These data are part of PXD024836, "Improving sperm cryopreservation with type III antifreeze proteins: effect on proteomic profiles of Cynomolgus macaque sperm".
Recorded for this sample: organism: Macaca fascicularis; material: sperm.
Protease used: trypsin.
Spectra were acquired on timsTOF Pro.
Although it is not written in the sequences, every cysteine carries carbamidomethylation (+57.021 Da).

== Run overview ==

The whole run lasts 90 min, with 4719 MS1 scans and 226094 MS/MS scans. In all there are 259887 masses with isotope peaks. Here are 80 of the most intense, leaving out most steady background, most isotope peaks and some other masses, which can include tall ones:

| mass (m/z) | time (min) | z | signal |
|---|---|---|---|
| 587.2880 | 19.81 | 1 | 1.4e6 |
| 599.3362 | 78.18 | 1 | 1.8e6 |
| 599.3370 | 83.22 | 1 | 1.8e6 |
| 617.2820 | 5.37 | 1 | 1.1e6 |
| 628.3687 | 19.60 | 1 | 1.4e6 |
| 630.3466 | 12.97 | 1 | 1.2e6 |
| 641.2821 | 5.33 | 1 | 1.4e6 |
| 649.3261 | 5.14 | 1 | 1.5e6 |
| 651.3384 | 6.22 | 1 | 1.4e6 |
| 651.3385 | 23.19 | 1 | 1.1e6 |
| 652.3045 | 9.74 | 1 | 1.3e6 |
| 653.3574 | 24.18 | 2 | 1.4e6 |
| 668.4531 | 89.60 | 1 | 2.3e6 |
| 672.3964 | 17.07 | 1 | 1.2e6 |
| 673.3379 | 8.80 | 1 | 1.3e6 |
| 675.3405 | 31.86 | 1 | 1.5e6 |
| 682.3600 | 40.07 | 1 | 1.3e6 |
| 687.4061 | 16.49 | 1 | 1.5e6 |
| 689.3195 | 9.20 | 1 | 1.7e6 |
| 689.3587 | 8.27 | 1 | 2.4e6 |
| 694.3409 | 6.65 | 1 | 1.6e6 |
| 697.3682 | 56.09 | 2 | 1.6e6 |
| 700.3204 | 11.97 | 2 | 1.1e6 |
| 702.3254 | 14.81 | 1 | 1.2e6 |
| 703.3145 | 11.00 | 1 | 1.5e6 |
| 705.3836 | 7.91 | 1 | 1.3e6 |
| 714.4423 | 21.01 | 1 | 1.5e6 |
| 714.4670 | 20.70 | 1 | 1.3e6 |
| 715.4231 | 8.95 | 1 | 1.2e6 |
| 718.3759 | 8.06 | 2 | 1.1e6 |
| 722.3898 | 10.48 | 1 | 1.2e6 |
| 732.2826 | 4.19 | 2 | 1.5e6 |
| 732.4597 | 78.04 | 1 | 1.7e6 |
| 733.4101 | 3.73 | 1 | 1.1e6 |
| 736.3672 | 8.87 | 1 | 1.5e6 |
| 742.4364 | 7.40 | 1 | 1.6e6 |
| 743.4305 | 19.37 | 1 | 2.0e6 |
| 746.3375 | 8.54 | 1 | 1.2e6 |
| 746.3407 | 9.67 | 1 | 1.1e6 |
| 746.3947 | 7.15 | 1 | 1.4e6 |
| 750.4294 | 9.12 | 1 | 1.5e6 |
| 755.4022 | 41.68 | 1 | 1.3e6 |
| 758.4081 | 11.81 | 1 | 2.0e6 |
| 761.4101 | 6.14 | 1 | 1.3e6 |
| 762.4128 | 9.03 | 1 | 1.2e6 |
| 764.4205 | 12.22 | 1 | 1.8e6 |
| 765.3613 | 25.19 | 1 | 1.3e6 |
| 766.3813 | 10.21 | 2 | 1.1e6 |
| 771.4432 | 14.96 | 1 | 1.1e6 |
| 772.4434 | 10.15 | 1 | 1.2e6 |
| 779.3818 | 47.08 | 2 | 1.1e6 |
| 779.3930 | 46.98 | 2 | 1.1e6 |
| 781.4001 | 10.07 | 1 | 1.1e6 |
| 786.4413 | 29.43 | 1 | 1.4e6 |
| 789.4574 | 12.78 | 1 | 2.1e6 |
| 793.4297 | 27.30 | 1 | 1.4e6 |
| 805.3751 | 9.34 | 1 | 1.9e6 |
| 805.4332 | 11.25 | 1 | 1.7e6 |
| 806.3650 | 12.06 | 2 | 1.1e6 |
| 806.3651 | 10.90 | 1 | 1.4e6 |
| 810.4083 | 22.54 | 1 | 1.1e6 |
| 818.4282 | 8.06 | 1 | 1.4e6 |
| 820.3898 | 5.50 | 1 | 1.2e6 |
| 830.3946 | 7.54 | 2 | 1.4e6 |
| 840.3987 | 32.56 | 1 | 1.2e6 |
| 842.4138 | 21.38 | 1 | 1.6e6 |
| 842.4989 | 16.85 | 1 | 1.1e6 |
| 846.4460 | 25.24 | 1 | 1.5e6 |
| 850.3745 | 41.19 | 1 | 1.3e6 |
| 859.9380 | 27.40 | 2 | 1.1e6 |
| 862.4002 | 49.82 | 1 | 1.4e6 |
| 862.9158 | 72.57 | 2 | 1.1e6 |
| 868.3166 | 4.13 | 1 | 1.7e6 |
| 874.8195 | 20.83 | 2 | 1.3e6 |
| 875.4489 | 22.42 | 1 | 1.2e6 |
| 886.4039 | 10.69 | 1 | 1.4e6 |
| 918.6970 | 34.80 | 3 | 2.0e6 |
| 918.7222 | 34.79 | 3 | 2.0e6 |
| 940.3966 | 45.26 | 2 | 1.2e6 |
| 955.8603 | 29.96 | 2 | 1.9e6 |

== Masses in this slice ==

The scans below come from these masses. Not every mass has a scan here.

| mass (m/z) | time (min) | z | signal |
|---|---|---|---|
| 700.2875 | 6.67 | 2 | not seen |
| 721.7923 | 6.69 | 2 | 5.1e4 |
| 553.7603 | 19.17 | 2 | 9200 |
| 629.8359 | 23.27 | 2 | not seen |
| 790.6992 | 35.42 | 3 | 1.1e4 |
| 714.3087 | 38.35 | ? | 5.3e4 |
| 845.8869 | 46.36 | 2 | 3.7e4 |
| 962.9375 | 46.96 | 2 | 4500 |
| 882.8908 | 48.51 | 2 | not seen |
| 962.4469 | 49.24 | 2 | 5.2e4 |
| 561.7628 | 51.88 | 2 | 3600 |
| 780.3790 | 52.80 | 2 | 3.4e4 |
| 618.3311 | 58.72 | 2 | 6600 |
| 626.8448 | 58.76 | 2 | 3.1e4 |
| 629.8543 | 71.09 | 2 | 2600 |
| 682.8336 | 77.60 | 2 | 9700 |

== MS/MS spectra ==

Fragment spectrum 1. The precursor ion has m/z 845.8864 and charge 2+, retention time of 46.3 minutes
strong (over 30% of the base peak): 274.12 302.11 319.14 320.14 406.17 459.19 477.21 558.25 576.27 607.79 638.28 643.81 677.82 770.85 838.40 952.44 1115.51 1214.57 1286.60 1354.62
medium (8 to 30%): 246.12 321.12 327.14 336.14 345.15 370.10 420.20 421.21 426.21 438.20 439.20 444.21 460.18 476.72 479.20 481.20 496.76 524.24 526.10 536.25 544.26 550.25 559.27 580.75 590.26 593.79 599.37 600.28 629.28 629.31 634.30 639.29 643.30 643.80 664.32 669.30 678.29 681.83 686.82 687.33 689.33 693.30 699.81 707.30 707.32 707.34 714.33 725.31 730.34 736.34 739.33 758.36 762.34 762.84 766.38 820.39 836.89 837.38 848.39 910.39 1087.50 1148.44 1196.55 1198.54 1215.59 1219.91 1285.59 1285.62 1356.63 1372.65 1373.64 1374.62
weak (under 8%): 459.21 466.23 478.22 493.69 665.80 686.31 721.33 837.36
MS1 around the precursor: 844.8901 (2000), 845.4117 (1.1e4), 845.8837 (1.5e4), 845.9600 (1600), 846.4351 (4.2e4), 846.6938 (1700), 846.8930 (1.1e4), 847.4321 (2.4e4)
Putative IDs:
1. NHSVAESLNYVASWN: 99%
Fragment annotation: 558.25 = b10 2+ | 607.79 = b11 2+ | 952.44 = b9 | 1115.51 = b10 | 1214.57 = b11 | 477.21 = y4 | 576.27 = y5 | 319.14 = y2 | 638.28 = b6 | 677.82 = b13-H2O 2+ | 838.40 = b8 | 406.17 = y3 | 1354.62 = b13-H2O | 459.19 = y4-H2O | 302.11 = y2-NH3 | 770.85 = b14-H2O 2+ | 274.12 = internal SW | 820.39 = b8-H2O | 643.30 = b12 2+ | 634.30 = b12-H2O 2+ | 1285.62 = b12 | 739.33 = y6 | 1373.64 = b13 M+1 | 460.18 = y4-NH3 | 837.38 = precursor-NH3 2+ | 420.20 = b4-H2O | 345.15 = internal ASW | 686.82 = b13 2+ | 1087.50 = a10 | 246.12 = internal SW-CO | 725.31 = b7 | 1372.65 = b13 | 707.30 = b7-H2O | 1196.55 = b11-H2O | 438.20 = b4 | 836.89 = precursor-H2O 2+ | 476.72 = b9 2+ | 721.33 = y6-H2O

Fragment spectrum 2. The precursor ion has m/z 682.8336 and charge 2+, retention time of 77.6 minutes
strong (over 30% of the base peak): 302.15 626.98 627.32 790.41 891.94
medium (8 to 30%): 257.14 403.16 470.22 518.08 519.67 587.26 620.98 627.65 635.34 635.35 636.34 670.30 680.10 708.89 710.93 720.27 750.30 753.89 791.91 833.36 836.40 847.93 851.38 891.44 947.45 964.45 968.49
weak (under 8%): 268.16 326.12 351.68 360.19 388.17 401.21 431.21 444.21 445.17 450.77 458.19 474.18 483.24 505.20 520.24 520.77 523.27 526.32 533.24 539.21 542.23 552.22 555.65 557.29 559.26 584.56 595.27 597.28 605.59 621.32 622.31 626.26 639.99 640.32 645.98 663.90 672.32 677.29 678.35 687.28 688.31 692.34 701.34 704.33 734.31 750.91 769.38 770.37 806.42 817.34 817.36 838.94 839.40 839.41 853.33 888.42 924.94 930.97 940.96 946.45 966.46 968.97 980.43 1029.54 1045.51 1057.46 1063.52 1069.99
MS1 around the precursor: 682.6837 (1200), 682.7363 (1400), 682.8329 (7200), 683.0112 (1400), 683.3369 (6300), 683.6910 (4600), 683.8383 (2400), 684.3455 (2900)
Putative IDs:
1. QESEITYLVPW: 99%
Fragment annotation: 302.15 = y2 | 964.45 = b8 | 851.38 = b7 | 833.36 = b7-H2O | 587.26 = b5 | 670.30 = b6-H2O | 688.31 = b6 | 401.21 = y3 | 1045.51 = b9-H2O | 431.21 = internal SEIT | 946.45 = b8-H2O | 474.18 = b4 | 1063.52 = b9

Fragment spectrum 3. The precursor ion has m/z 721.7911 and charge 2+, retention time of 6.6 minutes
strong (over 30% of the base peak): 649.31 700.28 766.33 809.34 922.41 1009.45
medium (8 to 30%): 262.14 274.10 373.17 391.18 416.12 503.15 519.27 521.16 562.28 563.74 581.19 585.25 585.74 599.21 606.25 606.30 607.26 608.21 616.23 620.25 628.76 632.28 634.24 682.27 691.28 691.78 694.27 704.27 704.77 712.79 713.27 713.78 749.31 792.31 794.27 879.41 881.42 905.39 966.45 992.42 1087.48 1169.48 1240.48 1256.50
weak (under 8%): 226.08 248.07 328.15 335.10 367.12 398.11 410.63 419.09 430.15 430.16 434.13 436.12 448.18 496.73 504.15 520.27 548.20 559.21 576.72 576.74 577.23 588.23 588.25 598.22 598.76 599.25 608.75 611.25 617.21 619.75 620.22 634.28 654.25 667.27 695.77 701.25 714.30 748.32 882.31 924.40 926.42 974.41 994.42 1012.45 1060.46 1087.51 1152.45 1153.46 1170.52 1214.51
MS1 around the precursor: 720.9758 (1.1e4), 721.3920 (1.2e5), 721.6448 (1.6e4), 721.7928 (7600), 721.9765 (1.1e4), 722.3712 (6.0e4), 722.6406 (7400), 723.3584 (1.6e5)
Putative IDs:
1. GESCSLCSK[Carbamyl]EDK: 90%
Fragment annotation: 809.34 = y6 | 1009.45 = y8 | 649.31 = y5 | 922.41 = y7 | 792.31 = y6-NH3 | 713.78 = precursor-NH3 2+ M+1 | 562.28 = y4 | 620.25 = y10-NH3 2+ | 628.76 = y10 2+ | 616.23 = b6-H2O | 713.27 = precursor-NH3 2+ | 992.42 = y8-NH3 | 416.12 = b4-H2O | 634.24 = b6 | 712.79 = precursor-H2O 2+ | 521.16 = b5 | 1256.50 = y10 | 905.39 = y7-NH3 | 1169.48 = y9 | 585.74 = y9 2+ M+1 | 632.28 = y5-NH3 | 391.18 = y3 | 585.25 = y9 2+ | 503.15 = b5-H2O | 606.25 = a6 | 794.27 = b7 | 262.14 = y2 | 274.10 = b3 | 373.17 = y3-H2O | 434.13 = b4 | 619.75 = y10-H2O 2+ | 448.18 = internal SCSL | 1153.46 = y9-NH3 M+1 | 548.20 = internal CSK[Carbamyl]E | 248.07 = internal SC | 1152.45 = y9-NH3

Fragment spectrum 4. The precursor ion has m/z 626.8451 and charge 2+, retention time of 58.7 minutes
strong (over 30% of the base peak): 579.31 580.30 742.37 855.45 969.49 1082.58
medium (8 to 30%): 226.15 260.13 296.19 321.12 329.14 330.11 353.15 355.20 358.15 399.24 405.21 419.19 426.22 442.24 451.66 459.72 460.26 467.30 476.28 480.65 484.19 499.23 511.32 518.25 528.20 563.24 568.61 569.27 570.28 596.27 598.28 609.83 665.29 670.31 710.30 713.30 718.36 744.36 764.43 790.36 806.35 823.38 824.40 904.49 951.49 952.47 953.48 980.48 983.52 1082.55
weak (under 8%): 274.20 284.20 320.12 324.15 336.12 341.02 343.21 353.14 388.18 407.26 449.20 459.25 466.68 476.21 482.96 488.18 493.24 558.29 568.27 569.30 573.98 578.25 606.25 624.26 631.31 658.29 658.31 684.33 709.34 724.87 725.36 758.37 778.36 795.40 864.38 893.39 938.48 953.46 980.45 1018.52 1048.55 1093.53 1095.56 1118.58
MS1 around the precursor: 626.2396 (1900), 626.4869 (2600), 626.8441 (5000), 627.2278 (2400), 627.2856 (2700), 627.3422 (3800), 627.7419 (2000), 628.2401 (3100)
Putative IDs:
1. AVLNLYGDFIK: 99%
Fragment annotation: 742.37 = y6 | 969.49 = y8 | 1082.58 = y9 | 855.45 = y7 | 579.31 = y5 | 511.32 = b5 | 952.47 = y8-NH3 | 951.49 = y8-H2O | 407.26 = y3 | 449.20 = internal LYGD | 336.12 = internal YGD | 320.12 = internal GDF | 284.20 = b3

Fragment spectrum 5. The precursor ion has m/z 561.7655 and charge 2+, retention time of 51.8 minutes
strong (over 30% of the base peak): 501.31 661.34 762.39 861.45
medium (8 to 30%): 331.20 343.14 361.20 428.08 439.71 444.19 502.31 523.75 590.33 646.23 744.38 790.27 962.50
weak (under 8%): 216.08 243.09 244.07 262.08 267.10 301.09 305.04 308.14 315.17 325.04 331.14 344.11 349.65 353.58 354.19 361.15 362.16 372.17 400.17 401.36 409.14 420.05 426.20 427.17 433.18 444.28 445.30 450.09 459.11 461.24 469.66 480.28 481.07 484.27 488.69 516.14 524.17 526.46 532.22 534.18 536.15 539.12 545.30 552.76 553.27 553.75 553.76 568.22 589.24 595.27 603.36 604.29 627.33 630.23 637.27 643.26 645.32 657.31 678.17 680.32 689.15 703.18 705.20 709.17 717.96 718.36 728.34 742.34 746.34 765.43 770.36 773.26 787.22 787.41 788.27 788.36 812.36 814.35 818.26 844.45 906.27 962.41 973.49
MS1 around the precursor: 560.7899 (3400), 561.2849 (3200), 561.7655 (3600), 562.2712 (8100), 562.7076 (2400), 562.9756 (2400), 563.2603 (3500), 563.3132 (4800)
Putative IDs:
1. CTVTCGIGVR: 99%
Fragment annotation: 762.39 = y7 | 861.45 = y8 | 661.34 = y6 | 501.31 = y5 | 343.14 = b3-H2O | 962.50 = y9 | 444.19 = b4-H2O | 331.20 = y3 | 744.38 = y7-H2O | 262.08 = b2 | 361.15 = b3 | 553.27 = precursor-H2O 2+ M+1 | 552.76 = precursor-H2O 2+ | 444.28 = y4

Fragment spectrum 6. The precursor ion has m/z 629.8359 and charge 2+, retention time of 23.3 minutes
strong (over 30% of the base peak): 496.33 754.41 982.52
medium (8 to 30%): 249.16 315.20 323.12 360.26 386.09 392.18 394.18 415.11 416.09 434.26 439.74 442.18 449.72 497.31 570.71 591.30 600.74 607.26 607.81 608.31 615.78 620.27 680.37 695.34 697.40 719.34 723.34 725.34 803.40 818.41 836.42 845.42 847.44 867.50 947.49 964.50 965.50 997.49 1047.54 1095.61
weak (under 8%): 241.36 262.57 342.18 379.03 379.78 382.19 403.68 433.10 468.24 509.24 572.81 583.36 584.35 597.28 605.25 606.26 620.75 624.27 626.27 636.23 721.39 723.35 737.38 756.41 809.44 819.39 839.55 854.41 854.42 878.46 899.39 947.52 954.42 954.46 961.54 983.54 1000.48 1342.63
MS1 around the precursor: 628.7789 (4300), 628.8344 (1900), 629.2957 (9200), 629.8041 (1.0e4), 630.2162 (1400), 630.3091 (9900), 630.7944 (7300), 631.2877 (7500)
Putative IDs:
1. YIDLGNSHVLK: 99%
Fragment annotation: 982.52 = y9 | 754.41 = y7 | 496.33 = y4 | 249.16 = a2 | 867.50 = y8 | 1095.61 = y10 | 392.18 = b3 | 697.40 = y6 | 965.50 = y9-NH3 | 434.26 = y8 2+ | 680.37 = y6-NH3 | 583.36 = y5 | 737.38 = y7-NH3

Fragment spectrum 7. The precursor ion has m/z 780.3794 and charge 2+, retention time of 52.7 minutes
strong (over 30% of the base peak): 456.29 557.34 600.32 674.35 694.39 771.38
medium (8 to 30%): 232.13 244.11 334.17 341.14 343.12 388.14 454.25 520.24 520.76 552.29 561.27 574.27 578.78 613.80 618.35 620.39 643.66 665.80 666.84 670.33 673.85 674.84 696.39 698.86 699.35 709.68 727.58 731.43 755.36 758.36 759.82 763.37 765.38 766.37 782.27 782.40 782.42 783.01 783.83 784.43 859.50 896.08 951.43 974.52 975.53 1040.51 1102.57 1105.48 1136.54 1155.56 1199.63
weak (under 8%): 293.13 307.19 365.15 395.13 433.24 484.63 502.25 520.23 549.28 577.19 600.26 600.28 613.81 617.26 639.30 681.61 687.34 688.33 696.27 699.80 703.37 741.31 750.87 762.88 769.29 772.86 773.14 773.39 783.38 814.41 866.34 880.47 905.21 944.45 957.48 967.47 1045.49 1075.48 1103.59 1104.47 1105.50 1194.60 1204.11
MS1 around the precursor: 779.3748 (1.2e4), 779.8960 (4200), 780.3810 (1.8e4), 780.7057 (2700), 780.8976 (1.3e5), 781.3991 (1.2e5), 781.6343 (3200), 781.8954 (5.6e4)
Putative IDs:
1. YGIADCVSHTPALR: 99%
Fragment annotation: 771.38 = precursor-H2O 2+ | 557.34 = y5 | 456.29 = y4 | 694.39 = y6 | 520.76 = y9 2+ | 613.80 = y11 2+ | 670.33 = y12 2+ | 699.35 = y13 2+ M+1 | 520.24 = b5 | 1155.56 = y10 | 698.86 = y13 2+ | 1040.51 = y9 | 334.17 = b3 | 1104.47 = b10

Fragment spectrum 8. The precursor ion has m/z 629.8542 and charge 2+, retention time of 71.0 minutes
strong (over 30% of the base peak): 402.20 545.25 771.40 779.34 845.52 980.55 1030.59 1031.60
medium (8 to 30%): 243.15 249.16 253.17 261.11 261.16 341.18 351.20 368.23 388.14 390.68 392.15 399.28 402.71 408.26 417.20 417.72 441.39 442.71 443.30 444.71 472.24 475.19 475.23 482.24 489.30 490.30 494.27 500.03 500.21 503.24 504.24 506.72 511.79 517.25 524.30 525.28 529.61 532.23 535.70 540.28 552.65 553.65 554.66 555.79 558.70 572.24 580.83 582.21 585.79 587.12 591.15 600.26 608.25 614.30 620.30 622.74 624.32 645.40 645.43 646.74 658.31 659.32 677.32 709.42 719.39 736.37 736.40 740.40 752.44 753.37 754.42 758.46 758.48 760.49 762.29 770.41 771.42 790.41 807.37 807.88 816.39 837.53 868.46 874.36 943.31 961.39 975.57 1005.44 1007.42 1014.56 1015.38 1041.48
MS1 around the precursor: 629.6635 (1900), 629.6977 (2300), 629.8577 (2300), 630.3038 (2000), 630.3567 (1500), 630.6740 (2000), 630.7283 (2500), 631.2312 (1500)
Putative IDs:
1. DIGQSLRPLFL: 99%
Fragment annotation: 845.52 = y7 | 1031.60 = y9 M+1 | 1030.59 = y9 | 980.55 = b9 | 261.16 = y2-H2O | 758.48 = y6 | 770.41 = b7 | 489.30 = y4 | 645.40 = y5 | 555.79 = b10-NH3 2+ | 753.37 = b7-NH3 | 614.30 = b6

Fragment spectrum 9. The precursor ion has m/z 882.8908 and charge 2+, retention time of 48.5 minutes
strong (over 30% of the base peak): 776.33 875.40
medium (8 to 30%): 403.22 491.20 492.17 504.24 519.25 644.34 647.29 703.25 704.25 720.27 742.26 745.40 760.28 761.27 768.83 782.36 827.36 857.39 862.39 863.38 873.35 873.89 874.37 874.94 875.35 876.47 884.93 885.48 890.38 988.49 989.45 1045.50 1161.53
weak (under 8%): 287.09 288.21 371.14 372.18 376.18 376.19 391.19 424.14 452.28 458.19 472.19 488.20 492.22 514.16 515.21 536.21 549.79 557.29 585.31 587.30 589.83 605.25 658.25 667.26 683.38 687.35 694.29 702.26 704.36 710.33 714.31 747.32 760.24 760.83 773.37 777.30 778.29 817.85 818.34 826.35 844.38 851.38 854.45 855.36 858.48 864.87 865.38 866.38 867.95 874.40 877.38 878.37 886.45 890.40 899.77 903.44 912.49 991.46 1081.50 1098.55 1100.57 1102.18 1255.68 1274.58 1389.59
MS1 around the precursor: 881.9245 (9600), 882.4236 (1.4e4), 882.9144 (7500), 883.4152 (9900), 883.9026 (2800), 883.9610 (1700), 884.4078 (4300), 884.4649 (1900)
Putative IDs:
1. LDFDNDGIVEEDDLR: 99%
Fragment annotation: 875.40 = y7 | 776.33 = y6 | 1045.50 = y9 | 874.37 = precursor-NH3 2+ | 873.89 = precursor-H2O 2+ | 989.45 = b9 | 647.29 = y5 | 720.27 = b6 | 491.20 = b4 | 703.25 = b6-NH3 | 768.83 = y13 2+ | 873.35 = b8-NH3 | 988.49 = y8 | 403.22 = y3 | 492.17 = internal DFDN | 862.39 = a8 | 760.28 = b7-NH3 | 857.39 = y7-H2O | 1274.58 = y11 | 605.25 = b5 | 777.30 = b7 | 817.85 = y14-NH3 2+ | 1389.59 = y12 | 890.40 = b8 | 826.35 = y14 2+ | 702.26 = b6-H2O | 288.21 = y2 | 376.19 = b3

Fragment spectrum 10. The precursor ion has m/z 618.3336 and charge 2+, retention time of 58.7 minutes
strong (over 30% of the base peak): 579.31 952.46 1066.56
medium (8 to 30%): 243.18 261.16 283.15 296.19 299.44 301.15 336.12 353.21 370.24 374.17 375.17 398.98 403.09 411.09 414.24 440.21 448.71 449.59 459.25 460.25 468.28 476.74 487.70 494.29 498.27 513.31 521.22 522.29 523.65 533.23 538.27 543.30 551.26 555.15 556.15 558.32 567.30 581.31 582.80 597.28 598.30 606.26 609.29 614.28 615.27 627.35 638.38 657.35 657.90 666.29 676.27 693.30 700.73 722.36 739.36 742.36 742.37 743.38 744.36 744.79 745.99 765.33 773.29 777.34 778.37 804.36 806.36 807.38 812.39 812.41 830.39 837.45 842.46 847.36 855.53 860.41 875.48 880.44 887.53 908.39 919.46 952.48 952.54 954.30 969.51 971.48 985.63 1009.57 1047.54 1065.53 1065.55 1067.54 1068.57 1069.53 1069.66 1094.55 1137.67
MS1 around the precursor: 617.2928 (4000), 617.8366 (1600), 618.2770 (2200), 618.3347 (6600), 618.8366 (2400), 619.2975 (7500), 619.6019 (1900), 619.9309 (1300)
Against scan 4, the neutral mass is about 17.02 Da lighter. Shared peaks include that scan's y5 and y6. Moved by the same mass: scan 4's b5 to 494.29, y8 to 952.46, y9 to 1065.55.
Putative IDs:
1. AVLN[Ammonia-loss]LYGDFIK: 65%
Fragment annotation: 579.31 = y5 | 952.46 = y8 | 1065.55 = y9 | 742.37 = y6 | 476.74 = y8 2+ | 657.35 = b6 | 837.45 = y7-H2O | 522.29 = y4 | 1047.54 = y9-H2O | 494.29 = b5

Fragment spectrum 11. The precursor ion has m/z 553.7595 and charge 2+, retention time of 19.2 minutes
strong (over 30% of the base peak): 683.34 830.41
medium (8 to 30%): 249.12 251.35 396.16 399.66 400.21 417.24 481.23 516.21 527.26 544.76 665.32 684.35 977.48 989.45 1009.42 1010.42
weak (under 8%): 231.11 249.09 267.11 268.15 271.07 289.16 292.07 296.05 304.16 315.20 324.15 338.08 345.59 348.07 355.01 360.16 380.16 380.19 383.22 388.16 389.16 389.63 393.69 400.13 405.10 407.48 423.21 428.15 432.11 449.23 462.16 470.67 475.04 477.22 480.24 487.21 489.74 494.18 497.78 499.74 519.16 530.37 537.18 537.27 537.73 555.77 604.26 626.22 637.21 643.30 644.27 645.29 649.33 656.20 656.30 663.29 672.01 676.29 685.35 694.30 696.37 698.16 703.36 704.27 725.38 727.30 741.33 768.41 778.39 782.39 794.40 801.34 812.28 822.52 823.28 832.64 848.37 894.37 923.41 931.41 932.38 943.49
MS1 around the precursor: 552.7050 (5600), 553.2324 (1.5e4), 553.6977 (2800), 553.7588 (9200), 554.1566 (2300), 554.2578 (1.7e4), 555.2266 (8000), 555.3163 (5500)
Putative IDs:
1. EFFEHIER: 75%
Fragment annotation: 683.34 = y5 | 830.41 = y6 | 665.32 = y5-H2O | 544.76 = precursor-H2O 2+ | 417.24 = y3 | 249.12 = a2 | 977.48 = y7 | 527.26 = internal FEHI | 400.21 = y3-NH3 | 537.27 = y4-NH3 | 480.24 = y7-H2O 2+ | 304.16 = y2 | 380.19 = internal EHI

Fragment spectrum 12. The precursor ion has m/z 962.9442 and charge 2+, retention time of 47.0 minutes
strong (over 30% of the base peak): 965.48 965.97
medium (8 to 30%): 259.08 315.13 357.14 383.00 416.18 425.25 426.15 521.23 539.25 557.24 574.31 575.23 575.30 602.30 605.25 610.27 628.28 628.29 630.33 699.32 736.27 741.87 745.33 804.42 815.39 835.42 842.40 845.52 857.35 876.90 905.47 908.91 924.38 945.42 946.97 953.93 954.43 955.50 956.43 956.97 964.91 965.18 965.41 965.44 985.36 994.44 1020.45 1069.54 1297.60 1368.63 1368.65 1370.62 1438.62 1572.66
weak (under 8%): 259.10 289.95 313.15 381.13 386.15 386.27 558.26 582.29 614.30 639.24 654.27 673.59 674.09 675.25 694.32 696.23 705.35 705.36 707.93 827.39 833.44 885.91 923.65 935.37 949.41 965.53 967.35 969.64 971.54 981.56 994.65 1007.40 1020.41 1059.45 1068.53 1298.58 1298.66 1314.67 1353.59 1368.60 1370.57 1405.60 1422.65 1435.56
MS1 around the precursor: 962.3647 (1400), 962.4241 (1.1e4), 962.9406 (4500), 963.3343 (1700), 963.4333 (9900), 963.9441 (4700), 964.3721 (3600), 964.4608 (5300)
Putative IDs:
1. GPSDSIANN[Deamidated]YSLMAQDLK: 60%
2. GPSDSIAN[Deamidated]NYSLMAQDLK: 35%
Fragment annotation, assuming the first: 1297.60 = y11 | 954.43 = precursor-NH3 2+ | 876.90 = y16-H2O 2+ | 857.35 = b9 | 1020.45 = b10 | 610.27 = b7-H2O | 1368.65 = y12 | 953.93 = precursor-H2O 2+ | 905.47 = y8 | 357.14 = b4 | 842.40 = y15 2+ | 539.25 = b6-H2O | 574.31 = y5 | 628.29 = b7 | 1405.60 = b14-NH3 | 1068.53 = y9 | 705.36 = y6 | 885.91 = y16 2+

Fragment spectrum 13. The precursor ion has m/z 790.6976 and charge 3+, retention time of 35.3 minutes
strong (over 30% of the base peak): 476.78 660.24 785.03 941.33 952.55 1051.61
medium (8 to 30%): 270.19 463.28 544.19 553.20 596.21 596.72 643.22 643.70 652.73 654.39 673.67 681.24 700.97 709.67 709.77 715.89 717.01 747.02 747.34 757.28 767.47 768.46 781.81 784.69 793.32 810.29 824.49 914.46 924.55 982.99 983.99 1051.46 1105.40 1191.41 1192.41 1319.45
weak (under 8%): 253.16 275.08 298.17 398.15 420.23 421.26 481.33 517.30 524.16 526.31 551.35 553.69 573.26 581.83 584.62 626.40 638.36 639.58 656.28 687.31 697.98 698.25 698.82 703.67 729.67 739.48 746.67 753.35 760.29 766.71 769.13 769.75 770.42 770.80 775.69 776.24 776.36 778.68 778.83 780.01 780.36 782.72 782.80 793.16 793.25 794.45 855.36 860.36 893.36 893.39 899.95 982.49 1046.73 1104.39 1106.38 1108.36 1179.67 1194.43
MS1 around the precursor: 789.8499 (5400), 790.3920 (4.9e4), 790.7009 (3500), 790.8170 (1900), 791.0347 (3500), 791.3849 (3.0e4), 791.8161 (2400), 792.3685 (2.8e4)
Putative IDs:
1. IRPISSIGQVQSYMEHHCNN: 99%
Fragment annotation: 785.03 = precursor-NH3 3+ | 952.55 = b9 | 660.24 = y10 2+ | 476.78 = b9 2+ | 1051.61 = b10 | 941.33 = y7 | 654.39 = b6 | 793.32 = y13-H2O 2+ | 767.47 = b7 | 270.19 = b2 | 681.24 = y5 | 824.49 = b8 | 810.29 = y6 | 709.77 = y11 2+ | 544.19 = y4 | 596.21 = y9 2+ | 784.69 = precursor-H2O 3+ | 1191.41 = y9 | 1319.45 = y10 | 924.55 = a9 | 700.97 = y18 3+ | 982.99 = b17 2+ M+1 | 739.48 = a7 | 1104.39 = y8 | 275.08 = internal CN | 581.83 = b11-NH3 2+ | 893.36 = y15-H2O 2+ | 793.25 = y6-NH3 | 517.30 = b10-H2O 2+ | 253.16 = b2-NH3 | 526.31 = b10 2+ | 298.17 = internal PIS | 398.15 = internal MEH | 982.49 = b17 2+ | 1179.67 = b11

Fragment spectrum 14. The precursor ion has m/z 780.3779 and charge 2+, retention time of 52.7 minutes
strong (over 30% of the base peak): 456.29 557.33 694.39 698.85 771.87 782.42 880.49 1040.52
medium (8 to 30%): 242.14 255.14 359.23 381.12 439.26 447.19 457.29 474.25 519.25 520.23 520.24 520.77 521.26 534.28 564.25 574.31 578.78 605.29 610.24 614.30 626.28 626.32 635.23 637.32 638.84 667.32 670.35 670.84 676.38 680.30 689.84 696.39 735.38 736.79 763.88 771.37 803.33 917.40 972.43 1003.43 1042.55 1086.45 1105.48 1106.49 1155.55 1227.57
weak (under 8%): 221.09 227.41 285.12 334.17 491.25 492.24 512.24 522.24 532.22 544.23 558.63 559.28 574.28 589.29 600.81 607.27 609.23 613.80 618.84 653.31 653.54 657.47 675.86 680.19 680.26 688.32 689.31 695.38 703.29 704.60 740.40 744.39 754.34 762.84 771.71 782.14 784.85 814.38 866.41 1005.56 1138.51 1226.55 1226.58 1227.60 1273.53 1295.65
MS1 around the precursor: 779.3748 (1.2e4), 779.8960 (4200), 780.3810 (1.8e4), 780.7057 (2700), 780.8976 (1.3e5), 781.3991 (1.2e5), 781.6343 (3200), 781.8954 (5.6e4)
The same precursor as scan 7 and at about the same time. Shared peaks include that scan's y5, y6, y9, y9 2+, y10, y11 2+, y12 2+ and y13 2+.
Putative IDs:
1. YGIADCVSHTPALR: 99%
Fragment annotation: 456.29 = y4 | 557.33 = y5 | 698.85 = y13 2+ | 694.39 = y6 | 771.87 = precursor-NH3 2+ | 880.49 = y8 | 1040.52 = y9 | 1155.55 = y10 | 520.77 = y9 2+ | 771.37 = precursor-H2O 2+ | 520.24 = b5 | 1003.43 = b9 | 605.29 = y11-NH3 2+ | 670.35 = y12 2+ | 676.38 = y6-H2O | 439.26 = y4-NH3 | 1086.45 = b10-H2O | 689.84 = y13-H2O 2+ | 359.23 = y3 | 492.24 = a5 | 613.80 = y11 2+ | 221.09 = b2 | 1138.51 = y10-NH3 | 680.26 = b6 | 1226.58 = y11 | 334.17 = b3 | 512.24 = y9-NH3 2+

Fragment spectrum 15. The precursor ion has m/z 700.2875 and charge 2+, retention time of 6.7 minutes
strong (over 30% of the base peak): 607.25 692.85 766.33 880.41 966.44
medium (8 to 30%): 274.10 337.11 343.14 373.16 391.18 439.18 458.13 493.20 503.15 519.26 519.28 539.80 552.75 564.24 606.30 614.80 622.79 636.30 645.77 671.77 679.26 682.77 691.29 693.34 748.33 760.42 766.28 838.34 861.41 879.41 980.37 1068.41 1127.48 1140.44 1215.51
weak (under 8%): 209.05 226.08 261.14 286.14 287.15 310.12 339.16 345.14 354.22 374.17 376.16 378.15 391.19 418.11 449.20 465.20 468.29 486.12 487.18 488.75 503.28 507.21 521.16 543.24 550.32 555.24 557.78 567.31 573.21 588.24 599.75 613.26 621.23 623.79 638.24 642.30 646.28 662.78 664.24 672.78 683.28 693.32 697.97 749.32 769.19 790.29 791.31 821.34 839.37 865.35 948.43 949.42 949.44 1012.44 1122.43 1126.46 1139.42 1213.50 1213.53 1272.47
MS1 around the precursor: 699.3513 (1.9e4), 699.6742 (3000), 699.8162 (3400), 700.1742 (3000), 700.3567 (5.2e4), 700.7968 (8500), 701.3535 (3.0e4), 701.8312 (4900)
Against scan 3, the neutral mass is about 43.01 Da lighter. The peaks in common include that scan's b3, b5 and y3. Shifted by that mass: that scan's y4 to 519.28, y5 to 606.30, y6 to 766.33, y7 to 879.41, y8 to 966.44.
Putative IDs:
1. GESCSLCSKEDK: 99%
Fragment annotation: 607.25 = y10 2+ | 966.44 = y8 | 766.33 = y6 | 880.41 = y7 M+1 | 879.41 = y7 | 691.29 = precursor-H2O 2+ | 503.15 = b5-H2O | 606.30 = y5 | 373.16 = y3-H2O | 748.33 = y6-H2O | 519.28 = y4 | 391.18 = y3 | 671.77 = y11 2+ | 274.10 = b3 | 861.41 = y7-H2O | 555.24 = y9-NH3 2+ | 1213.50 = y10 | 949.42 = y8-NH3 | 662.78 = y11-H2O 2+ | 948.43 = y8-H2O | 1126.46 = y9 | 521.16 = b5

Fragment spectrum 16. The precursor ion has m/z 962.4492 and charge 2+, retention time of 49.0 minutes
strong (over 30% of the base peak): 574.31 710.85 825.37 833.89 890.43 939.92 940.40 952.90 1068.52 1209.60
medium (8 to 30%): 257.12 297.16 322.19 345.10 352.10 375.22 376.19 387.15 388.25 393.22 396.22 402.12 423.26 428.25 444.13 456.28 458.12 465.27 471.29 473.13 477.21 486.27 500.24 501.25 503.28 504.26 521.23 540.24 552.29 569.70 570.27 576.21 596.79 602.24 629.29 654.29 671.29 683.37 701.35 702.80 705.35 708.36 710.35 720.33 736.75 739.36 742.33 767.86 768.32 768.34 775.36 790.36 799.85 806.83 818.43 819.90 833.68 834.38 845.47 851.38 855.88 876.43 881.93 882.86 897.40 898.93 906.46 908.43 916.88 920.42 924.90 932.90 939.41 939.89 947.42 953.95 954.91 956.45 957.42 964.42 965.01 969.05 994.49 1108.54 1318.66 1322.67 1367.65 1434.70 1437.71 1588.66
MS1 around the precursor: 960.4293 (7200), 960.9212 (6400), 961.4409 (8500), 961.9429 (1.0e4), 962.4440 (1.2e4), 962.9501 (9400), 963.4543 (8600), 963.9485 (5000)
Putative IDs:
1. GPSDSIANNYSLMAQDLK: 90%
Fragment annotation: 1068.52 = y9 | 574.31 = y5 | 705.35 = y6 | 742.33 = b8 | 818.43 = y7 | 375.22 = y3 | 1367.65 = y12 | 953.95 = precursor-NH3 2+ | 876.43 = y16-H2O 2+ | 503.28 = y4

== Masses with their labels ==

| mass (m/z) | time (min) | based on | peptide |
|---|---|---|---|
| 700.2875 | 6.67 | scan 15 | GESCSLCSKEDK |
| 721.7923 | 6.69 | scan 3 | GESCSLCSK[Carbamyl]EDK |
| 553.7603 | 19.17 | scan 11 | EFFEHIER (uncertain) |
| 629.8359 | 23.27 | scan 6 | YIDLGNSHVLK |
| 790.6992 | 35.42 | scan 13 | IRPISSIGQVQSYMEHHCNN |
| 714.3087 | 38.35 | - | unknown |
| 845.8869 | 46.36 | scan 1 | NHSVAESLNYVASWN |
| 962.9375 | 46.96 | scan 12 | GPSDSIANN[Deamidated]YSLMAQDLK (site uncertain) |
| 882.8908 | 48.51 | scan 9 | LDFDNDGIVEEDDLR |
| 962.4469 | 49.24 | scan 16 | GPSDSIANNYSLMAQDLK |
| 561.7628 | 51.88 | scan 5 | CTVTCGIGVR |
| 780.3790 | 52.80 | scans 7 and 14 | YGIADCVSHTPALR |
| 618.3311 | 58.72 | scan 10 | AVLN[Ammonia-loss]LYGDFIK (uncertain) |
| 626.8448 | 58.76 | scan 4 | AVLNLYGDFIK |
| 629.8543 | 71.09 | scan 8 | DIGQSLRPLFL |
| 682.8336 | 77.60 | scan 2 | QESEITYLVPW |